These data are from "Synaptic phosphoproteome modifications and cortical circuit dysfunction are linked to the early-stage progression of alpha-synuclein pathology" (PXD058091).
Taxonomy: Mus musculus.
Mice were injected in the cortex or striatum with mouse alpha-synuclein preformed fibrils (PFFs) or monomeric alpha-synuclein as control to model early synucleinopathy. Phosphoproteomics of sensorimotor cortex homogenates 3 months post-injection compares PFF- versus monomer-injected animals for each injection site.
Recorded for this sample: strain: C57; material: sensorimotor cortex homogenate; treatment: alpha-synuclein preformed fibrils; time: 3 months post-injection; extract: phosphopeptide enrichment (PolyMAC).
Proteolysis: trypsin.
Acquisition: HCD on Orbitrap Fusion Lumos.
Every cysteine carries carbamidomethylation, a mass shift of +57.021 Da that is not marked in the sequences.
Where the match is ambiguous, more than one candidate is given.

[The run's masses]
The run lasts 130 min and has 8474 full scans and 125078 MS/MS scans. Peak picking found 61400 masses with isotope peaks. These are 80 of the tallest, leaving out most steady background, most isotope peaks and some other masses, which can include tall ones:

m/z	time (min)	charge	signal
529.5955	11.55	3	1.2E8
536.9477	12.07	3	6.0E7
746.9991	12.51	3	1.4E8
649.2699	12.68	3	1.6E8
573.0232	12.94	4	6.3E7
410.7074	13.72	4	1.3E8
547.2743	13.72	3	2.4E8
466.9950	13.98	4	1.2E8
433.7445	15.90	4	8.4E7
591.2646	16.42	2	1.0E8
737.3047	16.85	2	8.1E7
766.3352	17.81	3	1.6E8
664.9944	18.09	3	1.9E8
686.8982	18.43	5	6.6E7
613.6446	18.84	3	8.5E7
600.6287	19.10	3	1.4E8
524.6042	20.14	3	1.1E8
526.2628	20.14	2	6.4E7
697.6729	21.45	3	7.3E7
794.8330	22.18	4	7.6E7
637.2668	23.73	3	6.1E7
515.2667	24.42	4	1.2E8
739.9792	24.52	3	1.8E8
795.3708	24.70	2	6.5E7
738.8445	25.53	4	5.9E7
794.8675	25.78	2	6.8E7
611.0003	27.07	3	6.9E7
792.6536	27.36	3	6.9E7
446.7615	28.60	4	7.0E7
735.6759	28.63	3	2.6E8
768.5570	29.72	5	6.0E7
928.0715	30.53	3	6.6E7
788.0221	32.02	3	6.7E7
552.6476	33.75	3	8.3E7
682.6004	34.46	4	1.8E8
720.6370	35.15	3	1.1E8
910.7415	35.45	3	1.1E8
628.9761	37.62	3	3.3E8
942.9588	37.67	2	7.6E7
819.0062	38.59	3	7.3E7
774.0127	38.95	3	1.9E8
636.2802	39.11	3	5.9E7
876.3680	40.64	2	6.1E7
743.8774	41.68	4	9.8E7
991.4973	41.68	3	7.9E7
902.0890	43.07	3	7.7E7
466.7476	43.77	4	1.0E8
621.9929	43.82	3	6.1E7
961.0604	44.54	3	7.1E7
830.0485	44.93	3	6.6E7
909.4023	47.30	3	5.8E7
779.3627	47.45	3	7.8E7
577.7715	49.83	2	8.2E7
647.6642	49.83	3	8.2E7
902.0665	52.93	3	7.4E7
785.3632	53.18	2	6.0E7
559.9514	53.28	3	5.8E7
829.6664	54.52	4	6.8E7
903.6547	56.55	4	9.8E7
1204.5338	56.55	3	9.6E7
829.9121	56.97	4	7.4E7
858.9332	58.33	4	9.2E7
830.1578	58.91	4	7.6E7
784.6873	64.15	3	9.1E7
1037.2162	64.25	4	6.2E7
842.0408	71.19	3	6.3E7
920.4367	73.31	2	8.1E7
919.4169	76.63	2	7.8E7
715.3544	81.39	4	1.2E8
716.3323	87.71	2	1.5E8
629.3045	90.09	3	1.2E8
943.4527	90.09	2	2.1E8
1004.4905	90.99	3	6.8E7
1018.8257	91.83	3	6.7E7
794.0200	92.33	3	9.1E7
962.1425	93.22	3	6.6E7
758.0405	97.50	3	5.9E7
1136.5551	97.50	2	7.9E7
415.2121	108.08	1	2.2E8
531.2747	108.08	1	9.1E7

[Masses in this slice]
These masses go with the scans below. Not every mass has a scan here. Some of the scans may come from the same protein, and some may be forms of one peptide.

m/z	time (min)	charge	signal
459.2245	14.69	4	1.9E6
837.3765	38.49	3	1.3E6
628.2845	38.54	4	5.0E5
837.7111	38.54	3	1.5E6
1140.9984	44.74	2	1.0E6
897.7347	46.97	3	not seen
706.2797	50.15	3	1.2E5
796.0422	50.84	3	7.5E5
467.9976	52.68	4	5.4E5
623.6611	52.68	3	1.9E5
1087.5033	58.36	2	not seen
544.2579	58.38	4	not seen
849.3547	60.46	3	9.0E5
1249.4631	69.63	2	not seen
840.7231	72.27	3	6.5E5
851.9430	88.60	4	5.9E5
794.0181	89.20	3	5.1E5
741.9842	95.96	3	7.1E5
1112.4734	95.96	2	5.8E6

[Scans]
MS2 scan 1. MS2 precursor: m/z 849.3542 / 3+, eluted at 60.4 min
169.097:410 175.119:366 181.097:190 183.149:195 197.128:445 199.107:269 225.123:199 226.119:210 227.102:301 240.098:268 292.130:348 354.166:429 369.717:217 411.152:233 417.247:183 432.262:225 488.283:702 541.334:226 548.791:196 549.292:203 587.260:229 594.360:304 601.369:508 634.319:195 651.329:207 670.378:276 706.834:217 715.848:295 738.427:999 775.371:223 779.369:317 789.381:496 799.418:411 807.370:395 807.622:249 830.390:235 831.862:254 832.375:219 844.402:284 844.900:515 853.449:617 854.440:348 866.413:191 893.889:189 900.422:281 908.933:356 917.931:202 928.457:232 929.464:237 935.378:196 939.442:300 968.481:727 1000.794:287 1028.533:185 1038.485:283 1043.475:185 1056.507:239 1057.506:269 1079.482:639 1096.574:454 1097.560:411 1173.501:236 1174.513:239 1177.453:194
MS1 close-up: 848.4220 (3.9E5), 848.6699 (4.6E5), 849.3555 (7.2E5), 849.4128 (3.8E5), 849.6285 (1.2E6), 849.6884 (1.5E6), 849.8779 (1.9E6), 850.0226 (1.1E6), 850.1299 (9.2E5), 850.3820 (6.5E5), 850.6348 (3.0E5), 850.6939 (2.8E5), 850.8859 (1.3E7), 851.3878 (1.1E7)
Matched peaks:
y3: 432.262
y5: 634.319
b5: 541.334
b6: 670.378
b7: 799.418
b8: 928.457
b9: 1056.507
y6-H2O: 779.369
y7-H3PO4: 866.413
y10-H3PO4: 1177.453
b8 isotope: 929.464
b9 isotope: 1057.506
First choice: KVAELEEEQSQGS(ph)SS(ph)YSDWVK - 0.20 or KVAELEEEQSQGSS(ph)S(ph)YSDWVK - 0.20 or KVAELEEEQSQGSS(ph)SYS(ph)DWVK - 0.10 or KVAELEEEQSQGS(ph)SSYS(ph)DWVK - 0.10
The doubt is over which residue is modified.
From: Microtubule-associated protein 1A (Map1a, Q9QYR6), if the peptide is right

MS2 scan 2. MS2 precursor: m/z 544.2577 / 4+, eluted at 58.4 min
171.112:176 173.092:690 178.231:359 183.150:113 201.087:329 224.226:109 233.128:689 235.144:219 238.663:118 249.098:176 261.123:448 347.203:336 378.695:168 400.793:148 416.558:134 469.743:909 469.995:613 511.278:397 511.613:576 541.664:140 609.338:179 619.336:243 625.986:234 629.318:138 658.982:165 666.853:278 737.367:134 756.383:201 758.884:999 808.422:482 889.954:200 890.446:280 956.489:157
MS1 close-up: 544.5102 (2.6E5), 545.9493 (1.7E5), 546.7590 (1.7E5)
Matched peaks:
y5: 619.336
y6: 756.383
y6++: 378.695
y8: 956.489
y10+++: 416.558
b2: 201.087
y8-H2O++: 469.743
y13-H3PO4++: 758.884
y14-H3PO4++: 808.422
y15-H3PO4++: 889.954
a2: 173.092
internal-VA: 171.112
internal-PY-CO: 233.128
internal-PY: 261.123
First choice: AEPYVAS(ph)EYKTVHEELTK - 0.70 or AEPYVASEYKT(ph)VHEELTK - 0.15
The doubt is over which residue is modified.
From: Dedicator of cytokinesis protein 9 (Dock9, Q8BIK4)

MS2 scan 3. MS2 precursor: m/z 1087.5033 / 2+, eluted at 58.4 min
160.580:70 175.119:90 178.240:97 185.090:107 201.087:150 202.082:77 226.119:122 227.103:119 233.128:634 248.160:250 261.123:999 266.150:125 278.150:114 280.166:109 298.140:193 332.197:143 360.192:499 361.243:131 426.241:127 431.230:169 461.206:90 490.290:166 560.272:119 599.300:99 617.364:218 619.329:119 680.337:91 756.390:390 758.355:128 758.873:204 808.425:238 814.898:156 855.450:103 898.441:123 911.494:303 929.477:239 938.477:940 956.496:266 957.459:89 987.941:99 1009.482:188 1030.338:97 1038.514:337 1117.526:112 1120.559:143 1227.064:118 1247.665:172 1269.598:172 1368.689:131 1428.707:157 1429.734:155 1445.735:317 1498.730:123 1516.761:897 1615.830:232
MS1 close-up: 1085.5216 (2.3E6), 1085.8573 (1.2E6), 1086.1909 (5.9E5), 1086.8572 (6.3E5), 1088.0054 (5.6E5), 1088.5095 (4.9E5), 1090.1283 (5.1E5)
Matched peaks:
y2: 248.160
y3: 361.243
y4: 490.290
y5: 619.329
y6: 756.390
y7: 855.450
y8: 956.496
y10: 1247.665
b2: 201.087
b3: 298.140
b4: 461.206
b5: 560.272
y11-NH3++: 680.337
y12-H3PO4: 1445.735
y13-H3PO4: 1516.761
y14-H3PO4: 1615.830
y14-H3PO4++: 808.425
precursor-H3PO4++: 1038.514
internal-EP: 227.103
internal-PY-CO: 233.128
internal-PY: 261.123
internal-PYV: 360.192
internal-PYVA: 431.230
First choice: AEPYVAS(ph)EYKTVHEELTK - 0.99
From: Dedicator of cytokinesis protein 9 (Dock9, Q8BIK4)

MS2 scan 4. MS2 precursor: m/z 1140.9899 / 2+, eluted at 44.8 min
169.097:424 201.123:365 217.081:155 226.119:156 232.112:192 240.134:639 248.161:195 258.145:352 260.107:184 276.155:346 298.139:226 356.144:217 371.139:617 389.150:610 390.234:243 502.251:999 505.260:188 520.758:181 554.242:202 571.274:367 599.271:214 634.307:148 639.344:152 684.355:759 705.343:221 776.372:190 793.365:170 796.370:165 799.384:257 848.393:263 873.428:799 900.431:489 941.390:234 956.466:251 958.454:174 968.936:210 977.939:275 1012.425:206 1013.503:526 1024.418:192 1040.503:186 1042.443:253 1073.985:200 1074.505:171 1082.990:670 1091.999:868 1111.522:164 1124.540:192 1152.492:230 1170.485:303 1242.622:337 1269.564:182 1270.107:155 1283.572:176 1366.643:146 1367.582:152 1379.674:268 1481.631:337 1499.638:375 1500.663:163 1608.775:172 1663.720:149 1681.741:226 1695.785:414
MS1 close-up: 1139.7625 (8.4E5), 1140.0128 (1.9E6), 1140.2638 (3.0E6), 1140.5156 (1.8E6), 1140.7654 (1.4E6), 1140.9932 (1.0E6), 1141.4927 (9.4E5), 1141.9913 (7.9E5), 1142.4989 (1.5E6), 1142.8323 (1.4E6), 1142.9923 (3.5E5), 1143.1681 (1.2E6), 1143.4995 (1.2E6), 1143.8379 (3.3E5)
Matched peaks:
y2: 276.155
y4: 502.251
b3: 389.150
b9: 941.390
b11: 1170.485
b12: 1283.572
b14: 1499.638
y2-H2O: 258.145
y5-H3PO4: 571.274
y6-H3PO4: 684.355
y7-H3PO4: 799.384
y8-H3PO4: 900.431
y11-H3PO4: 1242.622
y12-H3PO4: 1379.674
y14-H3PO4++: 776.372
y16-H3PO4: 1695.785
y16-H3PO4++: 848.393
y18-H3PO4++: 977.939
b3-H2O: 371.139
b10-H2O: 1024.418
b13-NH3: 1367.582
b14-H2O: 1481.631
b16-H3PO4: 1681.741
a2: 201.123
precursor-H3PO4++: 1091.999
internal-TD: 217.081
internal-VC-CO: 232.112
internal-VC: 260.107
internal-PEE: 356.144
First choice: EVCVSGGDHTQLTDLS(ph)PEEK - 0.99
From: A-kinase anchor protein 12 (Akap12, Q9WTQ5)

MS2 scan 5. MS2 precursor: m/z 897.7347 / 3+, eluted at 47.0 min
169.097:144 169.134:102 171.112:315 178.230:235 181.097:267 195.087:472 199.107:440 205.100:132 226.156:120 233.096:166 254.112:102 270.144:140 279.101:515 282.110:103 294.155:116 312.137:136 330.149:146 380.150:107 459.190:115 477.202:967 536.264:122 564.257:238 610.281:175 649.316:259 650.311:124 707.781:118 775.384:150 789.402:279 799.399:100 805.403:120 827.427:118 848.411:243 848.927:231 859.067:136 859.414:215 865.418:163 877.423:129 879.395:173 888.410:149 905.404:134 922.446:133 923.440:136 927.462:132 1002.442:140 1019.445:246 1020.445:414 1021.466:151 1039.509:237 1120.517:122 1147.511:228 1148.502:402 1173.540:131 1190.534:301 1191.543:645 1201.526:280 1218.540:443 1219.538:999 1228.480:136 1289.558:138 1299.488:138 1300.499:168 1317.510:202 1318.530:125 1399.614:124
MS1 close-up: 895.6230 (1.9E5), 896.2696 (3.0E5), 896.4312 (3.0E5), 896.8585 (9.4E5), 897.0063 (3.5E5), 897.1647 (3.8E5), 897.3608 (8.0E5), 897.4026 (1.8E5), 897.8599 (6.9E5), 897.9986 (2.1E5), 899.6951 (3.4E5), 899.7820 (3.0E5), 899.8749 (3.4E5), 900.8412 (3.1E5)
Matched peaks:
y7: 649.316
y9: 805.403
b4: 564.257
b6: 789.402
y13-NH3: 1190.534
b11-H3PO4++: 650.311
a4: 536.264
First choice: REFMPKPVNMS(ph)STDAN(deam)GVGPSSSSK - 0.40 or REFMPKPVNMS(ph)STDANGVGPSSSSK selected as M+1 - 0.15
The 1 Da shift has two readings: isotope or deamidation.
From: SH3-domain GRB2-like 3 (Sh3gl3, A0A0R4J0B8), if the peptide is right

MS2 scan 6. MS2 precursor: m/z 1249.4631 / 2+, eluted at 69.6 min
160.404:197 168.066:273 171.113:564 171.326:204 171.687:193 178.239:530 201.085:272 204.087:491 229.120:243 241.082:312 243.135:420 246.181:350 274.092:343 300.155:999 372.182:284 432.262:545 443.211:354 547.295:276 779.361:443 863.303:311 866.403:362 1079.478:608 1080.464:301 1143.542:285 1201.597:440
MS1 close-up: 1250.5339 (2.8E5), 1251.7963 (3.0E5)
Matched peaks:
y2: 246.181
y3: 432.262
y4: 547.295
b2: 171.113
b3: 300.155
y7-H3PO4: 866.403
internal-AELE: 443.211
First choice: VAELEEEQS(ph)QGSS(ph)SYS(ph)DWVK - 0.15 or VAELEEEQS(ph)QGS(ph)SSYS(ph)DWVK - 0.15 or VAELEEEQS(ph)QGSS(ph)S(ph)YSDWVK - 0.10 or VAELEEEQS(ph)QGSSS(ph)YS(ph)DWVK - 0.05
The doubt is over which residue is modified.
From: Microtubule-associated protein 1A (Map1a, Q9QYR6), if the peptide is right

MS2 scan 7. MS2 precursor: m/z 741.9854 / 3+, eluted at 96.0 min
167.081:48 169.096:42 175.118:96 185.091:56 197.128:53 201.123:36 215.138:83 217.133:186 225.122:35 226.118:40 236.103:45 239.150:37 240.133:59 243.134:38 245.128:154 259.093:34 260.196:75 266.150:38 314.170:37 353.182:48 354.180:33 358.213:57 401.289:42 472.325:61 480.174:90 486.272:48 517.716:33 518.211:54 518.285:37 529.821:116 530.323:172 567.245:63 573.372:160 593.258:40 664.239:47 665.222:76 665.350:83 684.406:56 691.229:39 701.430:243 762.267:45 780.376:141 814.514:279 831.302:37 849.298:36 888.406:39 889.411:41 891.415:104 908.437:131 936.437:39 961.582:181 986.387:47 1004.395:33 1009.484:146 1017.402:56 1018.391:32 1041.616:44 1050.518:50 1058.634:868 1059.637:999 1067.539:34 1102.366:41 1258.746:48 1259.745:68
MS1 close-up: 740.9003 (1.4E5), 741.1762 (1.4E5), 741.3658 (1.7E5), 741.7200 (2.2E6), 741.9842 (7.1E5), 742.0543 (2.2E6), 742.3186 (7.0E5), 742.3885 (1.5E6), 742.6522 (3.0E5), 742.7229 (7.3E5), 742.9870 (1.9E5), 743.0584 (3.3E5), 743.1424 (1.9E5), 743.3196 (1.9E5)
Matched peaks:
y2: 260.196
y4: 518.285
y5: 665.350
y6: 780.376
y7: 908.437
y8: 1009.484
b2: 243.134
b3: 314.170
b9: 1102.366
y7-NH3: 891.415
b2-H2O: 225.122
b9-H3PO4: 1004.395
a2: 215.138
First choice: ELALS(ph)S(ph)PEDLTQDFEELK - 0.99
From: Microtubule-associated protein 1A (Map1a, Q9QYR6)

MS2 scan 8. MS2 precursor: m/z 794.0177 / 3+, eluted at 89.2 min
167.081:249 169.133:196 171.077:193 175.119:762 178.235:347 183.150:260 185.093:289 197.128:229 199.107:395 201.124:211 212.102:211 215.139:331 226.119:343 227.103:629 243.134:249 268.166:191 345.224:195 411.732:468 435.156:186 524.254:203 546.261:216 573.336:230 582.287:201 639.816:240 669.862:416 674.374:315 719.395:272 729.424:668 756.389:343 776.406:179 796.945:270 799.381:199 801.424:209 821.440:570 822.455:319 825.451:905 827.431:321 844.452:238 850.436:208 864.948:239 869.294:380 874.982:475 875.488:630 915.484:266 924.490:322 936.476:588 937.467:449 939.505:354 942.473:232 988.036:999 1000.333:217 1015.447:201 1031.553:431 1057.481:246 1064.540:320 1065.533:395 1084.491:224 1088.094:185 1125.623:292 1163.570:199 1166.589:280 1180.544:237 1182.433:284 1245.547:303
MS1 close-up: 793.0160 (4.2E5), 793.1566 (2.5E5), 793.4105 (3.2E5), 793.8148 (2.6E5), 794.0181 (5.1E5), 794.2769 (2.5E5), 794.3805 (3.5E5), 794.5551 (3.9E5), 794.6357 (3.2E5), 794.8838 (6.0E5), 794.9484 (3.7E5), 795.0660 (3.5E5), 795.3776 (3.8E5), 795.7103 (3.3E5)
Against scan 7, this peptide measures about 156.10 Da heavier. Shared peaks include scan 7's b2. Shifted by that mass: that scan's y4 to 674.374 (y5 here), y5 to 821.440 (y6 here), y6 to 936.476 (y7 here), y7 to 1064.540 (y8 here).
Matched peaks:
y1: 175.119
y5: 674.374
y6: 821.440
y7: 936.476
y8: 1064.540
b2: 243.134
y8-NH3++: 524.254
a2: 215.139
First choice: ELALS(ph)S(ph)PEDLTQDFEELKR - 0.60 or ELALSS(ph)PEDLT(ph)QDFEELKR - 0.15 or ELALS(ph)SPEDLT(ph)QDFEELKR - 0.15
The doubt is over which residue is modified.
From: Microtubule-associated protein 1A (Map1a, Q9QYR6)

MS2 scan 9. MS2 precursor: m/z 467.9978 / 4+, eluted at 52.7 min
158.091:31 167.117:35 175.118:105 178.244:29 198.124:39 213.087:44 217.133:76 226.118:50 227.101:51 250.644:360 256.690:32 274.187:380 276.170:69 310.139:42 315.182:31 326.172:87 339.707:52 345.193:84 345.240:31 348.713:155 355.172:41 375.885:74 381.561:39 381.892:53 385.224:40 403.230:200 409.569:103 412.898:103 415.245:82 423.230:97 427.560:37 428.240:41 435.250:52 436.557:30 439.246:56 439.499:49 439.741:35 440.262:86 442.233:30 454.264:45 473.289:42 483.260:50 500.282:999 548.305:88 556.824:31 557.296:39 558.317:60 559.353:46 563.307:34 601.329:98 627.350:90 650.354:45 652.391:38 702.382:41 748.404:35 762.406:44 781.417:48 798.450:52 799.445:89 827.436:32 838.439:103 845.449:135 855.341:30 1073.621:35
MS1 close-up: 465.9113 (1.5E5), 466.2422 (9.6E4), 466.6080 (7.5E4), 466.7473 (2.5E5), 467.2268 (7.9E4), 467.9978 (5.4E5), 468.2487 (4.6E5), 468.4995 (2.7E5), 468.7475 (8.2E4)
Matched peaks:
y1: 175.118
y2: 274.187
y3: 403.230
y4: 500.282
y4++: 250.644
y5: 601.329
y6: 748.404
y7: 845.449
y7++: 423.230
b2: 276.170
y1-NH3: 158.091
y4-NH3: 483.260
y7-H2O: 827.436
b3-H3PO4: 345.193
b4-H3PO4: 473.289
b7-H3PO4: 798.450
internal-PD: 213.087
internal-PE: 227.101
internal-PDL: 326.172
internal-KPDL: 454.264
First choice: KFS(ph)KPDLKPFTPEVR - 0.99
From: Microtubule-associated protein 1A (Map1a, Q9QYR6)

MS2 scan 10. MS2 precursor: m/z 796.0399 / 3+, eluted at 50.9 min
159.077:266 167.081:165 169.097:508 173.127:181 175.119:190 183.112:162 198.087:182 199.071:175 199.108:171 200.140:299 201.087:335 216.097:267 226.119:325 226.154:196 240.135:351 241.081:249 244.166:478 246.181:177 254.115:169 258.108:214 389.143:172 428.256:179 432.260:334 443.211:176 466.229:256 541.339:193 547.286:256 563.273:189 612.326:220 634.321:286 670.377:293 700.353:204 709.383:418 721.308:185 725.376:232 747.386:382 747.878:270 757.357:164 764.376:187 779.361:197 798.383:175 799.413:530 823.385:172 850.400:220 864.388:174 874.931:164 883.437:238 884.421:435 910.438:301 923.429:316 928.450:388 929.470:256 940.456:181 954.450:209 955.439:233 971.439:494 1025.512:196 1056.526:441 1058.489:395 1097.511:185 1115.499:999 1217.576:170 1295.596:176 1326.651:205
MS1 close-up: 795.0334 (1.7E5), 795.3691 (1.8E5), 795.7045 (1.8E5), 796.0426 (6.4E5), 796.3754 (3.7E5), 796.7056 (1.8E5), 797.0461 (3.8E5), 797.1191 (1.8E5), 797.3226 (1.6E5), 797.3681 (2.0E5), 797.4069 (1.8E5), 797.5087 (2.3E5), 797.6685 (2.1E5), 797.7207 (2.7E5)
Matched peaks:
y2: 246.181
y3: 432.260
y4: 547.286
y5: 634.321
y7: 884.421
y8: 971.439
y9: 1058.489
y10: 1115.499
b4: 428.256
b5: 541.339
b6: 670.377
b7: 799.413
b8: 928.450
b9: 1056.526
y6-H2O: 779.361
y10-H2O: 1097.511
y13-NH3++: 721.308
b8-H2O: 910.438
b10-H2O++: 563.273
internal-SDW: 389.143
internal-AELE: 443.211
First choice: KVAELEEEQSQGSSSYSDWVK - 0.99
From: Microtubule-associated protein 1A (Map1a, Q9QYR6)

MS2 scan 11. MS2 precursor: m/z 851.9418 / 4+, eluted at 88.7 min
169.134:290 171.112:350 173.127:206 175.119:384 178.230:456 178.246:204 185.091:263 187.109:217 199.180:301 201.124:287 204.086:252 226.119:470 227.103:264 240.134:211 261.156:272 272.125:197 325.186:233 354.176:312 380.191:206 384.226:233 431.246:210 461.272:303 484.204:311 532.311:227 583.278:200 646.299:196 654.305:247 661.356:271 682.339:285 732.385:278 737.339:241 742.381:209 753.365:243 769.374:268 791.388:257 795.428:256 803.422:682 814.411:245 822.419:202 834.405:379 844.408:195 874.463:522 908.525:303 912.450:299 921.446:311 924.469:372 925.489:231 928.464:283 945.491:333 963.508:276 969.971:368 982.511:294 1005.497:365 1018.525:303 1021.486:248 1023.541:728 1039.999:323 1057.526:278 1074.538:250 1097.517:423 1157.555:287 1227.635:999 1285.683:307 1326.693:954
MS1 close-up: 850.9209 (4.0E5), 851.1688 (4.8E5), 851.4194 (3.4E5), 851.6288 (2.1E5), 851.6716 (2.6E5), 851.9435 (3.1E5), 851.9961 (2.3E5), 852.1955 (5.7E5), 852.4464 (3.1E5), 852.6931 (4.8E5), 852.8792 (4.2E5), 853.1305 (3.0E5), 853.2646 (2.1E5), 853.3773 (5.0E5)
Matched peaks:
y2: 261.156
y4: 461.272
y5: 532.311
y6: 661.356
y7: 732.385
y8: 803.422
y9: 874.463
y10: 945.491
y17++: 912.450
b9: 924.469
b10: 1023.541
b12: 1227.635
b13: 1326.693
y10-NH3: 928.464
y19-H2O++: 982.511
a2: 199.180
internal-AAE: 272.125
internal-GVPA: 325.186
First choice: ILSDVTHSAVFGVPASKS(ph)TQLLQAAAAEASLNK - 0.35 or ILSDVTHSAVFGVPAS(ph)KSTQLLQAAAAEASLNK - 0.30 or ILSDVTHSAVFGVPASKST(ph)QLLQAAAAEASLNK - 0.25
The doubt is over which residue is modified.
From: AP2-associated protein kinase 1 (Aak1, Q3UHJ0)

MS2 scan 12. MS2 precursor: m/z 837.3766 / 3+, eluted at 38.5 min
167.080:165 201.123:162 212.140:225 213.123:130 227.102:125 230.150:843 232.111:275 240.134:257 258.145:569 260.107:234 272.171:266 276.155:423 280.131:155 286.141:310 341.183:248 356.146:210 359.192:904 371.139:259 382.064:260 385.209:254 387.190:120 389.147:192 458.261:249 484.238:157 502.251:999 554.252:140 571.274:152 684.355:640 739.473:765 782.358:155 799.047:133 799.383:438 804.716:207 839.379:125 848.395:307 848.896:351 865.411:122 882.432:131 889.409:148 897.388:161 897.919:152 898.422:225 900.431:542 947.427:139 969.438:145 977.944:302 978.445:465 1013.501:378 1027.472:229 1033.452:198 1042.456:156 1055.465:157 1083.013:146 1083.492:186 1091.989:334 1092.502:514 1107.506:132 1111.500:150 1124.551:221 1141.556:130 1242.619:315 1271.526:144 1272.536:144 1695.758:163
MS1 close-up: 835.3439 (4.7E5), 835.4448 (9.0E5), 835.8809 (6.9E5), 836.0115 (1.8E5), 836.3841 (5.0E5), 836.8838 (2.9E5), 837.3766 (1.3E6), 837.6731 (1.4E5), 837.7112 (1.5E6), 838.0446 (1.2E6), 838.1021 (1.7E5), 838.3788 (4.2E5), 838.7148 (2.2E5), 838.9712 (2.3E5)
Matched peaks:
y2: 276.155
y4: 502.251
y9: 1111.500
y16++: 897.388
b2: 230.150
b3: 359.192
b4: 458.261
y2-H2O: 258.145
y3-H2O: 387.190
y4-H2O: 484.238
y5-H3PO4: 571.274
y5-H3PO4++: 286.141
y6-H3PO4: 684.355
y7-H3PO4: 799.383
y11-H3PO4: 1242.619
y16-H3PO4++: 848.395
y18-H3PO4++: 977.944
y19-H3PO4++: 1027.472
b2-H2O: 212.140
b2-NH3: 213.123
b3-H2O: 341.183
b9-H2O: 900.431
precursor-H3PO4+++: 804.716
internal-PE: 227.102
internal-VC-CO: 232.111
internal-VC: 260.107
internal-PEE: 356.146
internal-EVC-H2O: 371.139
internal-EVC: 389.147
y16-H3PO4++ isotope: 848.896
y18-H3PO4++ isotope: 978.445
First choice: TKEVCVSGGDHTQLTDLS(ph)PEEK - 0.99
From: A-kinase anchor protein 12 (Akap12, Q9WTQ5)

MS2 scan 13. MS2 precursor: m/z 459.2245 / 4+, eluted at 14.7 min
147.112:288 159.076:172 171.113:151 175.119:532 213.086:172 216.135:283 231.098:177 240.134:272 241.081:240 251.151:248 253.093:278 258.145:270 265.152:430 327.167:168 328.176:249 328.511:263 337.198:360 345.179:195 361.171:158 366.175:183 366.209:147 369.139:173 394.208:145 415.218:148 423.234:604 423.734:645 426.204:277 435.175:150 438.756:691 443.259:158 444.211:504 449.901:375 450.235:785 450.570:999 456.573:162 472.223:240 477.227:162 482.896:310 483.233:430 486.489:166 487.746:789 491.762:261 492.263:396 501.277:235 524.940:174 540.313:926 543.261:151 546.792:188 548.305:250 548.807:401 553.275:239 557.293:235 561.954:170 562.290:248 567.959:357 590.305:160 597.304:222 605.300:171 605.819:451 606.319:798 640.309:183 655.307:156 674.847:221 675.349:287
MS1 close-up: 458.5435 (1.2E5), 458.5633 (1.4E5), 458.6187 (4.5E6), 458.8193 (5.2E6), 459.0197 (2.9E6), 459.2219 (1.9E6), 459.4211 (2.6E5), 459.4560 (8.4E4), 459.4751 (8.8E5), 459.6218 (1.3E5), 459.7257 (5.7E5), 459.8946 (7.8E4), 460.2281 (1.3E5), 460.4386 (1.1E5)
Matched peaks:
y1: 147.112
y4: 443.259
y5: 540.313
y6++: 361.171
y8++: 487.746
b4: 444.211
b5: 557.293
b7++: 366.175
y2-NH3: 258.145
y8-H3PO4++: 438.756
y9-H2O++: 543.261
y10-H3PO4++: 546.792
y11-H3PO4++: 590.305
b4-H2O: 426.204
a2: 159.076
internal-PPAQ: 394.208
internal-PRT(ph): 435.175
First choice: GEKELSSEPRT(ph)PPAQK - 0.98
From: Microtubule-associated protein 1A (Map1a, Q9QYR6)

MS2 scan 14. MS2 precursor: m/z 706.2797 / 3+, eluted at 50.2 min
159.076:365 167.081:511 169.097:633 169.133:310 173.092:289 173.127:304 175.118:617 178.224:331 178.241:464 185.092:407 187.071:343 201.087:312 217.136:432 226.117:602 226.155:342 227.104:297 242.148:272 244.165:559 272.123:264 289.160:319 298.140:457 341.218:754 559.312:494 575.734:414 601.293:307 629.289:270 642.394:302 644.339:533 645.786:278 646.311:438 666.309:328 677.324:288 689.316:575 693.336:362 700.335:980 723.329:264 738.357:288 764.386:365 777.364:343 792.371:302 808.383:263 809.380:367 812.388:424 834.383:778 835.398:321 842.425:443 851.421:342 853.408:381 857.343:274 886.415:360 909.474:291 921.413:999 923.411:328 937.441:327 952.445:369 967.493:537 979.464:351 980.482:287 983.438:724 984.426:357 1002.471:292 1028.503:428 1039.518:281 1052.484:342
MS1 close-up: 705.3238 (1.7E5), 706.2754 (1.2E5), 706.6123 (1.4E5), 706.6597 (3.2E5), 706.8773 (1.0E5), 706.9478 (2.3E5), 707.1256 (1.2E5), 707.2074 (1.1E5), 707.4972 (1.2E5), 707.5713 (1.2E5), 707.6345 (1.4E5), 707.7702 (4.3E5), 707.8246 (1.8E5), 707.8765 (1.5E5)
Matched peaks:
y1: 175.118
y5: 646.311
y6: 777.364
y7: 834.383
y8: 921.413
b2: 159.076
b8: 857.343
y5-NH3: 629.289
First choice: SATLS(ph)STES(ph)TASGMQDEVR - 0.20 or SATLS(ph)S(ph)TESTASGMQDEVR - 0.10 or SAT(ph)LSSTES(ph)TASGMQDEVR - 0.10 or SATLS(ph)STEST(ph)ASGMQDEVR - 0.05
The doubt is over which residue is modified.
From: A-kinase anchor protein 12 (Akap12, Q9WTQ5), if the peptide is right

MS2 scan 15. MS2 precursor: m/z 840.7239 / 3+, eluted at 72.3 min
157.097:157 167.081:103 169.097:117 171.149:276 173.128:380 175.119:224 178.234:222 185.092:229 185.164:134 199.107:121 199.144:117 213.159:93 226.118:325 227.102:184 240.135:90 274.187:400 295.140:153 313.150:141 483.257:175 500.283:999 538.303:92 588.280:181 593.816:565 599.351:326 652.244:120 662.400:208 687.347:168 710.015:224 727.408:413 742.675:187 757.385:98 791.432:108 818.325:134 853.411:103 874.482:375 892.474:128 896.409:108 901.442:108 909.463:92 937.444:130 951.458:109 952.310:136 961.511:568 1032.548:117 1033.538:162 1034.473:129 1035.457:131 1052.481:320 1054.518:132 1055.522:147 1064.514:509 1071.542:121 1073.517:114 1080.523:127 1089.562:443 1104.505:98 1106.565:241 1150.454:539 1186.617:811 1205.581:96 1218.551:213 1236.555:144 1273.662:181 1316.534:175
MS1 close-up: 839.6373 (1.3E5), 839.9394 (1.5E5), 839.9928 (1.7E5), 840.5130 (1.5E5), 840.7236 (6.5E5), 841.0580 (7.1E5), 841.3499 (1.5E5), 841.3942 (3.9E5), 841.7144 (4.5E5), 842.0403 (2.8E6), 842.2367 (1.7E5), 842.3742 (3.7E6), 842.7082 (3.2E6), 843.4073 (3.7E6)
Matched peaks:
y1: 175.119
y2: 274.187
y4: 500.283
y5: 599.351
y6: 727.408
y7: 874.482
y8: 961.511
y9: 1032.548
y10: 1089.562
y11: 1186.617
y11++: 593.816
y12: 1273.662
b2: 199.144
b5: 538.303
b10: 1150.454
y4-NH3: 483.257
b9-H3PO4: 937.444
b10-H3PO4: 1052.481
b12-H3PO4: 1236.555
b12-H2O: 1316.534
a2: 171.149
internal-PS-CO: 157.097
internal-PS-H2O: 167.081
internal-PS: 185.092
internal-PE-CO: 199.107
internal-PGA: 226.118
internal-PE: 227.102
internal-SPGA: 313.150
internal-PGASFQ: 588.280
First choice: VVTTHSS(ph)GWDPSPGASFQVPEVR - 0.40 or VVTTHS(ph)SGWDPSPGASFQVPEVR - 0.40 or VVT(ph)THSSGWDPSPGASFQVPEVR - 0.05 or VVTT(ph)HSSGWDPSPGASFQVPEVR - 0.05
The doubt is over which residue is modified.
From: MAP6 domain-containing protein 1 (Map6d1, Q14BB9)

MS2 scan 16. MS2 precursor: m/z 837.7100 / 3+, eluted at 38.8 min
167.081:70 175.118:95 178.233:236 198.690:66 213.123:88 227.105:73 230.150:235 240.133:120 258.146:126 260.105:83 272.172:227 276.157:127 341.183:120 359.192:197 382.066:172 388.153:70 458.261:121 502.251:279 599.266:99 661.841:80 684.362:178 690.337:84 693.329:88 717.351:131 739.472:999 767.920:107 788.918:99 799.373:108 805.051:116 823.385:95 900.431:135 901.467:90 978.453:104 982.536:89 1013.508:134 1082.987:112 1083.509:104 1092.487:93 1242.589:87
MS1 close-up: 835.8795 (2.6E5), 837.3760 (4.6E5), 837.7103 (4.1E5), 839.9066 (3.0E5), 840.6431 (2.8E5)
Matched peaks:
y2: 276.157
y4: 502.251
b2: 230.150
b3: 359.192
b4: 458.261
b6: 717.351
y2-H2O: 258.146
y6-H3PO4: 684.362
y7-H3PO4: 799.373
y9-H3PO4: 1013.508
y12-H3PO4++: 690.337
b2-NH3: 213.123
b3-H2O: 341.183
b9-H2O: 900.431
First choice: TKEVCVSGGDHTQLTDLS(ph)PEEK selected as M+1 - 0.90
From: A-kinase anchor protein 12 (Akap12, Q9WTQ5)

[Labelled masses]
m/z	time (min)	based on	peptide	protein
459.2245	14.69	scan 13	GEKELSSEPRT(ph)PPAQK	Map1a
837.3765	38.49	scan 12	TKEVCVSGGDHTQLTDLS(ph)PEEK	Akap12
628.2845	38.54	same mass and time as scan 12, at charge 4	TKEVCVSGGDHTQLTDLS(ph)PEEK	Akap12
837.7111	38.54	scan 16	TKEVCVSGGDHTQLTDLS(ph)PEEK selected as M+1	Akap12
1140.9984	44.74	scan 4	EVCVSGGDHTQLTDLS(ph)PEEK	Akap12
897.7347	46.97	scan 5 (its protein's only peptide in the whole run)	REFMPKPVNMS(ph)STDAN(deam)GVGPSSSSK (only a guess)	Sh3gl3, if the peptide is right (rests on one peptide)
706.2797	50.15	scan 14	SATLS(ph)STES(ph)TASGMQDEVR (only a guess)	Akap12, if the peptide is right
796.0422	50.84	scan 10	KVAELEEEQSQGSSSYSDWVK	Map1a
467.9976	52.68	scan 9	KFS(ph)KPDLKPFTPEVR	Map1a
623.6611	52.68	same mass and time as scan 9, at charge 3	KFS(ph)KPDLKPFTPEVR	Map1a
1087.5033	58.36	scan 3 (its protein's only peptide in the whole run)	AEPYVAS(ph)EYKTVHEELTK	Dock9 (rests on one peptide)
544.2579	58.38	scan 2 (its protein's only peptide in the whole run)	AEPYVAS(ph)EYKTVHEELTK (site uncertain)	Dock9 (rests on one peptide)
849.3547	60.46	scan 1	KVAELEEEQSQGS(ph)SS(ph)YSDWVK (only a guess)	Map1a, if the peptide is right
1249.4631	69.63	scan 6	VAELEEEQS(ph)QGSS(ph)SYS(ph)DWVK (only a guess)	Map1a, if the peptide is right
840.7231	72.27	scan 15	VVTTHSS(ph)GWDPSPGASFQVPEVR (site uncertain)	Map6d1
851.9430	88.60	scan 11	ILSDVTHSAVFGVPASKS(ph)TQLLQAAAAEASLNK (site uncertain)	Aak1
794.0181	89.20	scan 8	ELALS(ph)S(ph)PEDLTQDFEELKR (site uncertain)	Map1a
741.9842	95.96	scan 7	ELALS(ph)S(ph)PEDLTQDFEELK	Map1a
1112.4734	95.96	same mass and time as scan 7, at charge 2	ELALS(ph)S(ph)PEDLTQDFEELK	Map1a

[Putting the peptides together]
- Scans 4, 12 and 16: 2 peptides of A-kinase anchor protein 12 (Akap12, Q9WTQ5). These scans cover residues 450-471 of its 1684 residues. Scan 14 may belong here too.
- Scans 7, 8, 9, 10 and 13: 5 peptides of Microtubule-associated protein 1A (Map1a, Q9QYR6). These scans cover residues 105-125, 458-472, 494-509 and 522-540 of its 2776 residues. Scans 1 and 6 may belong here too.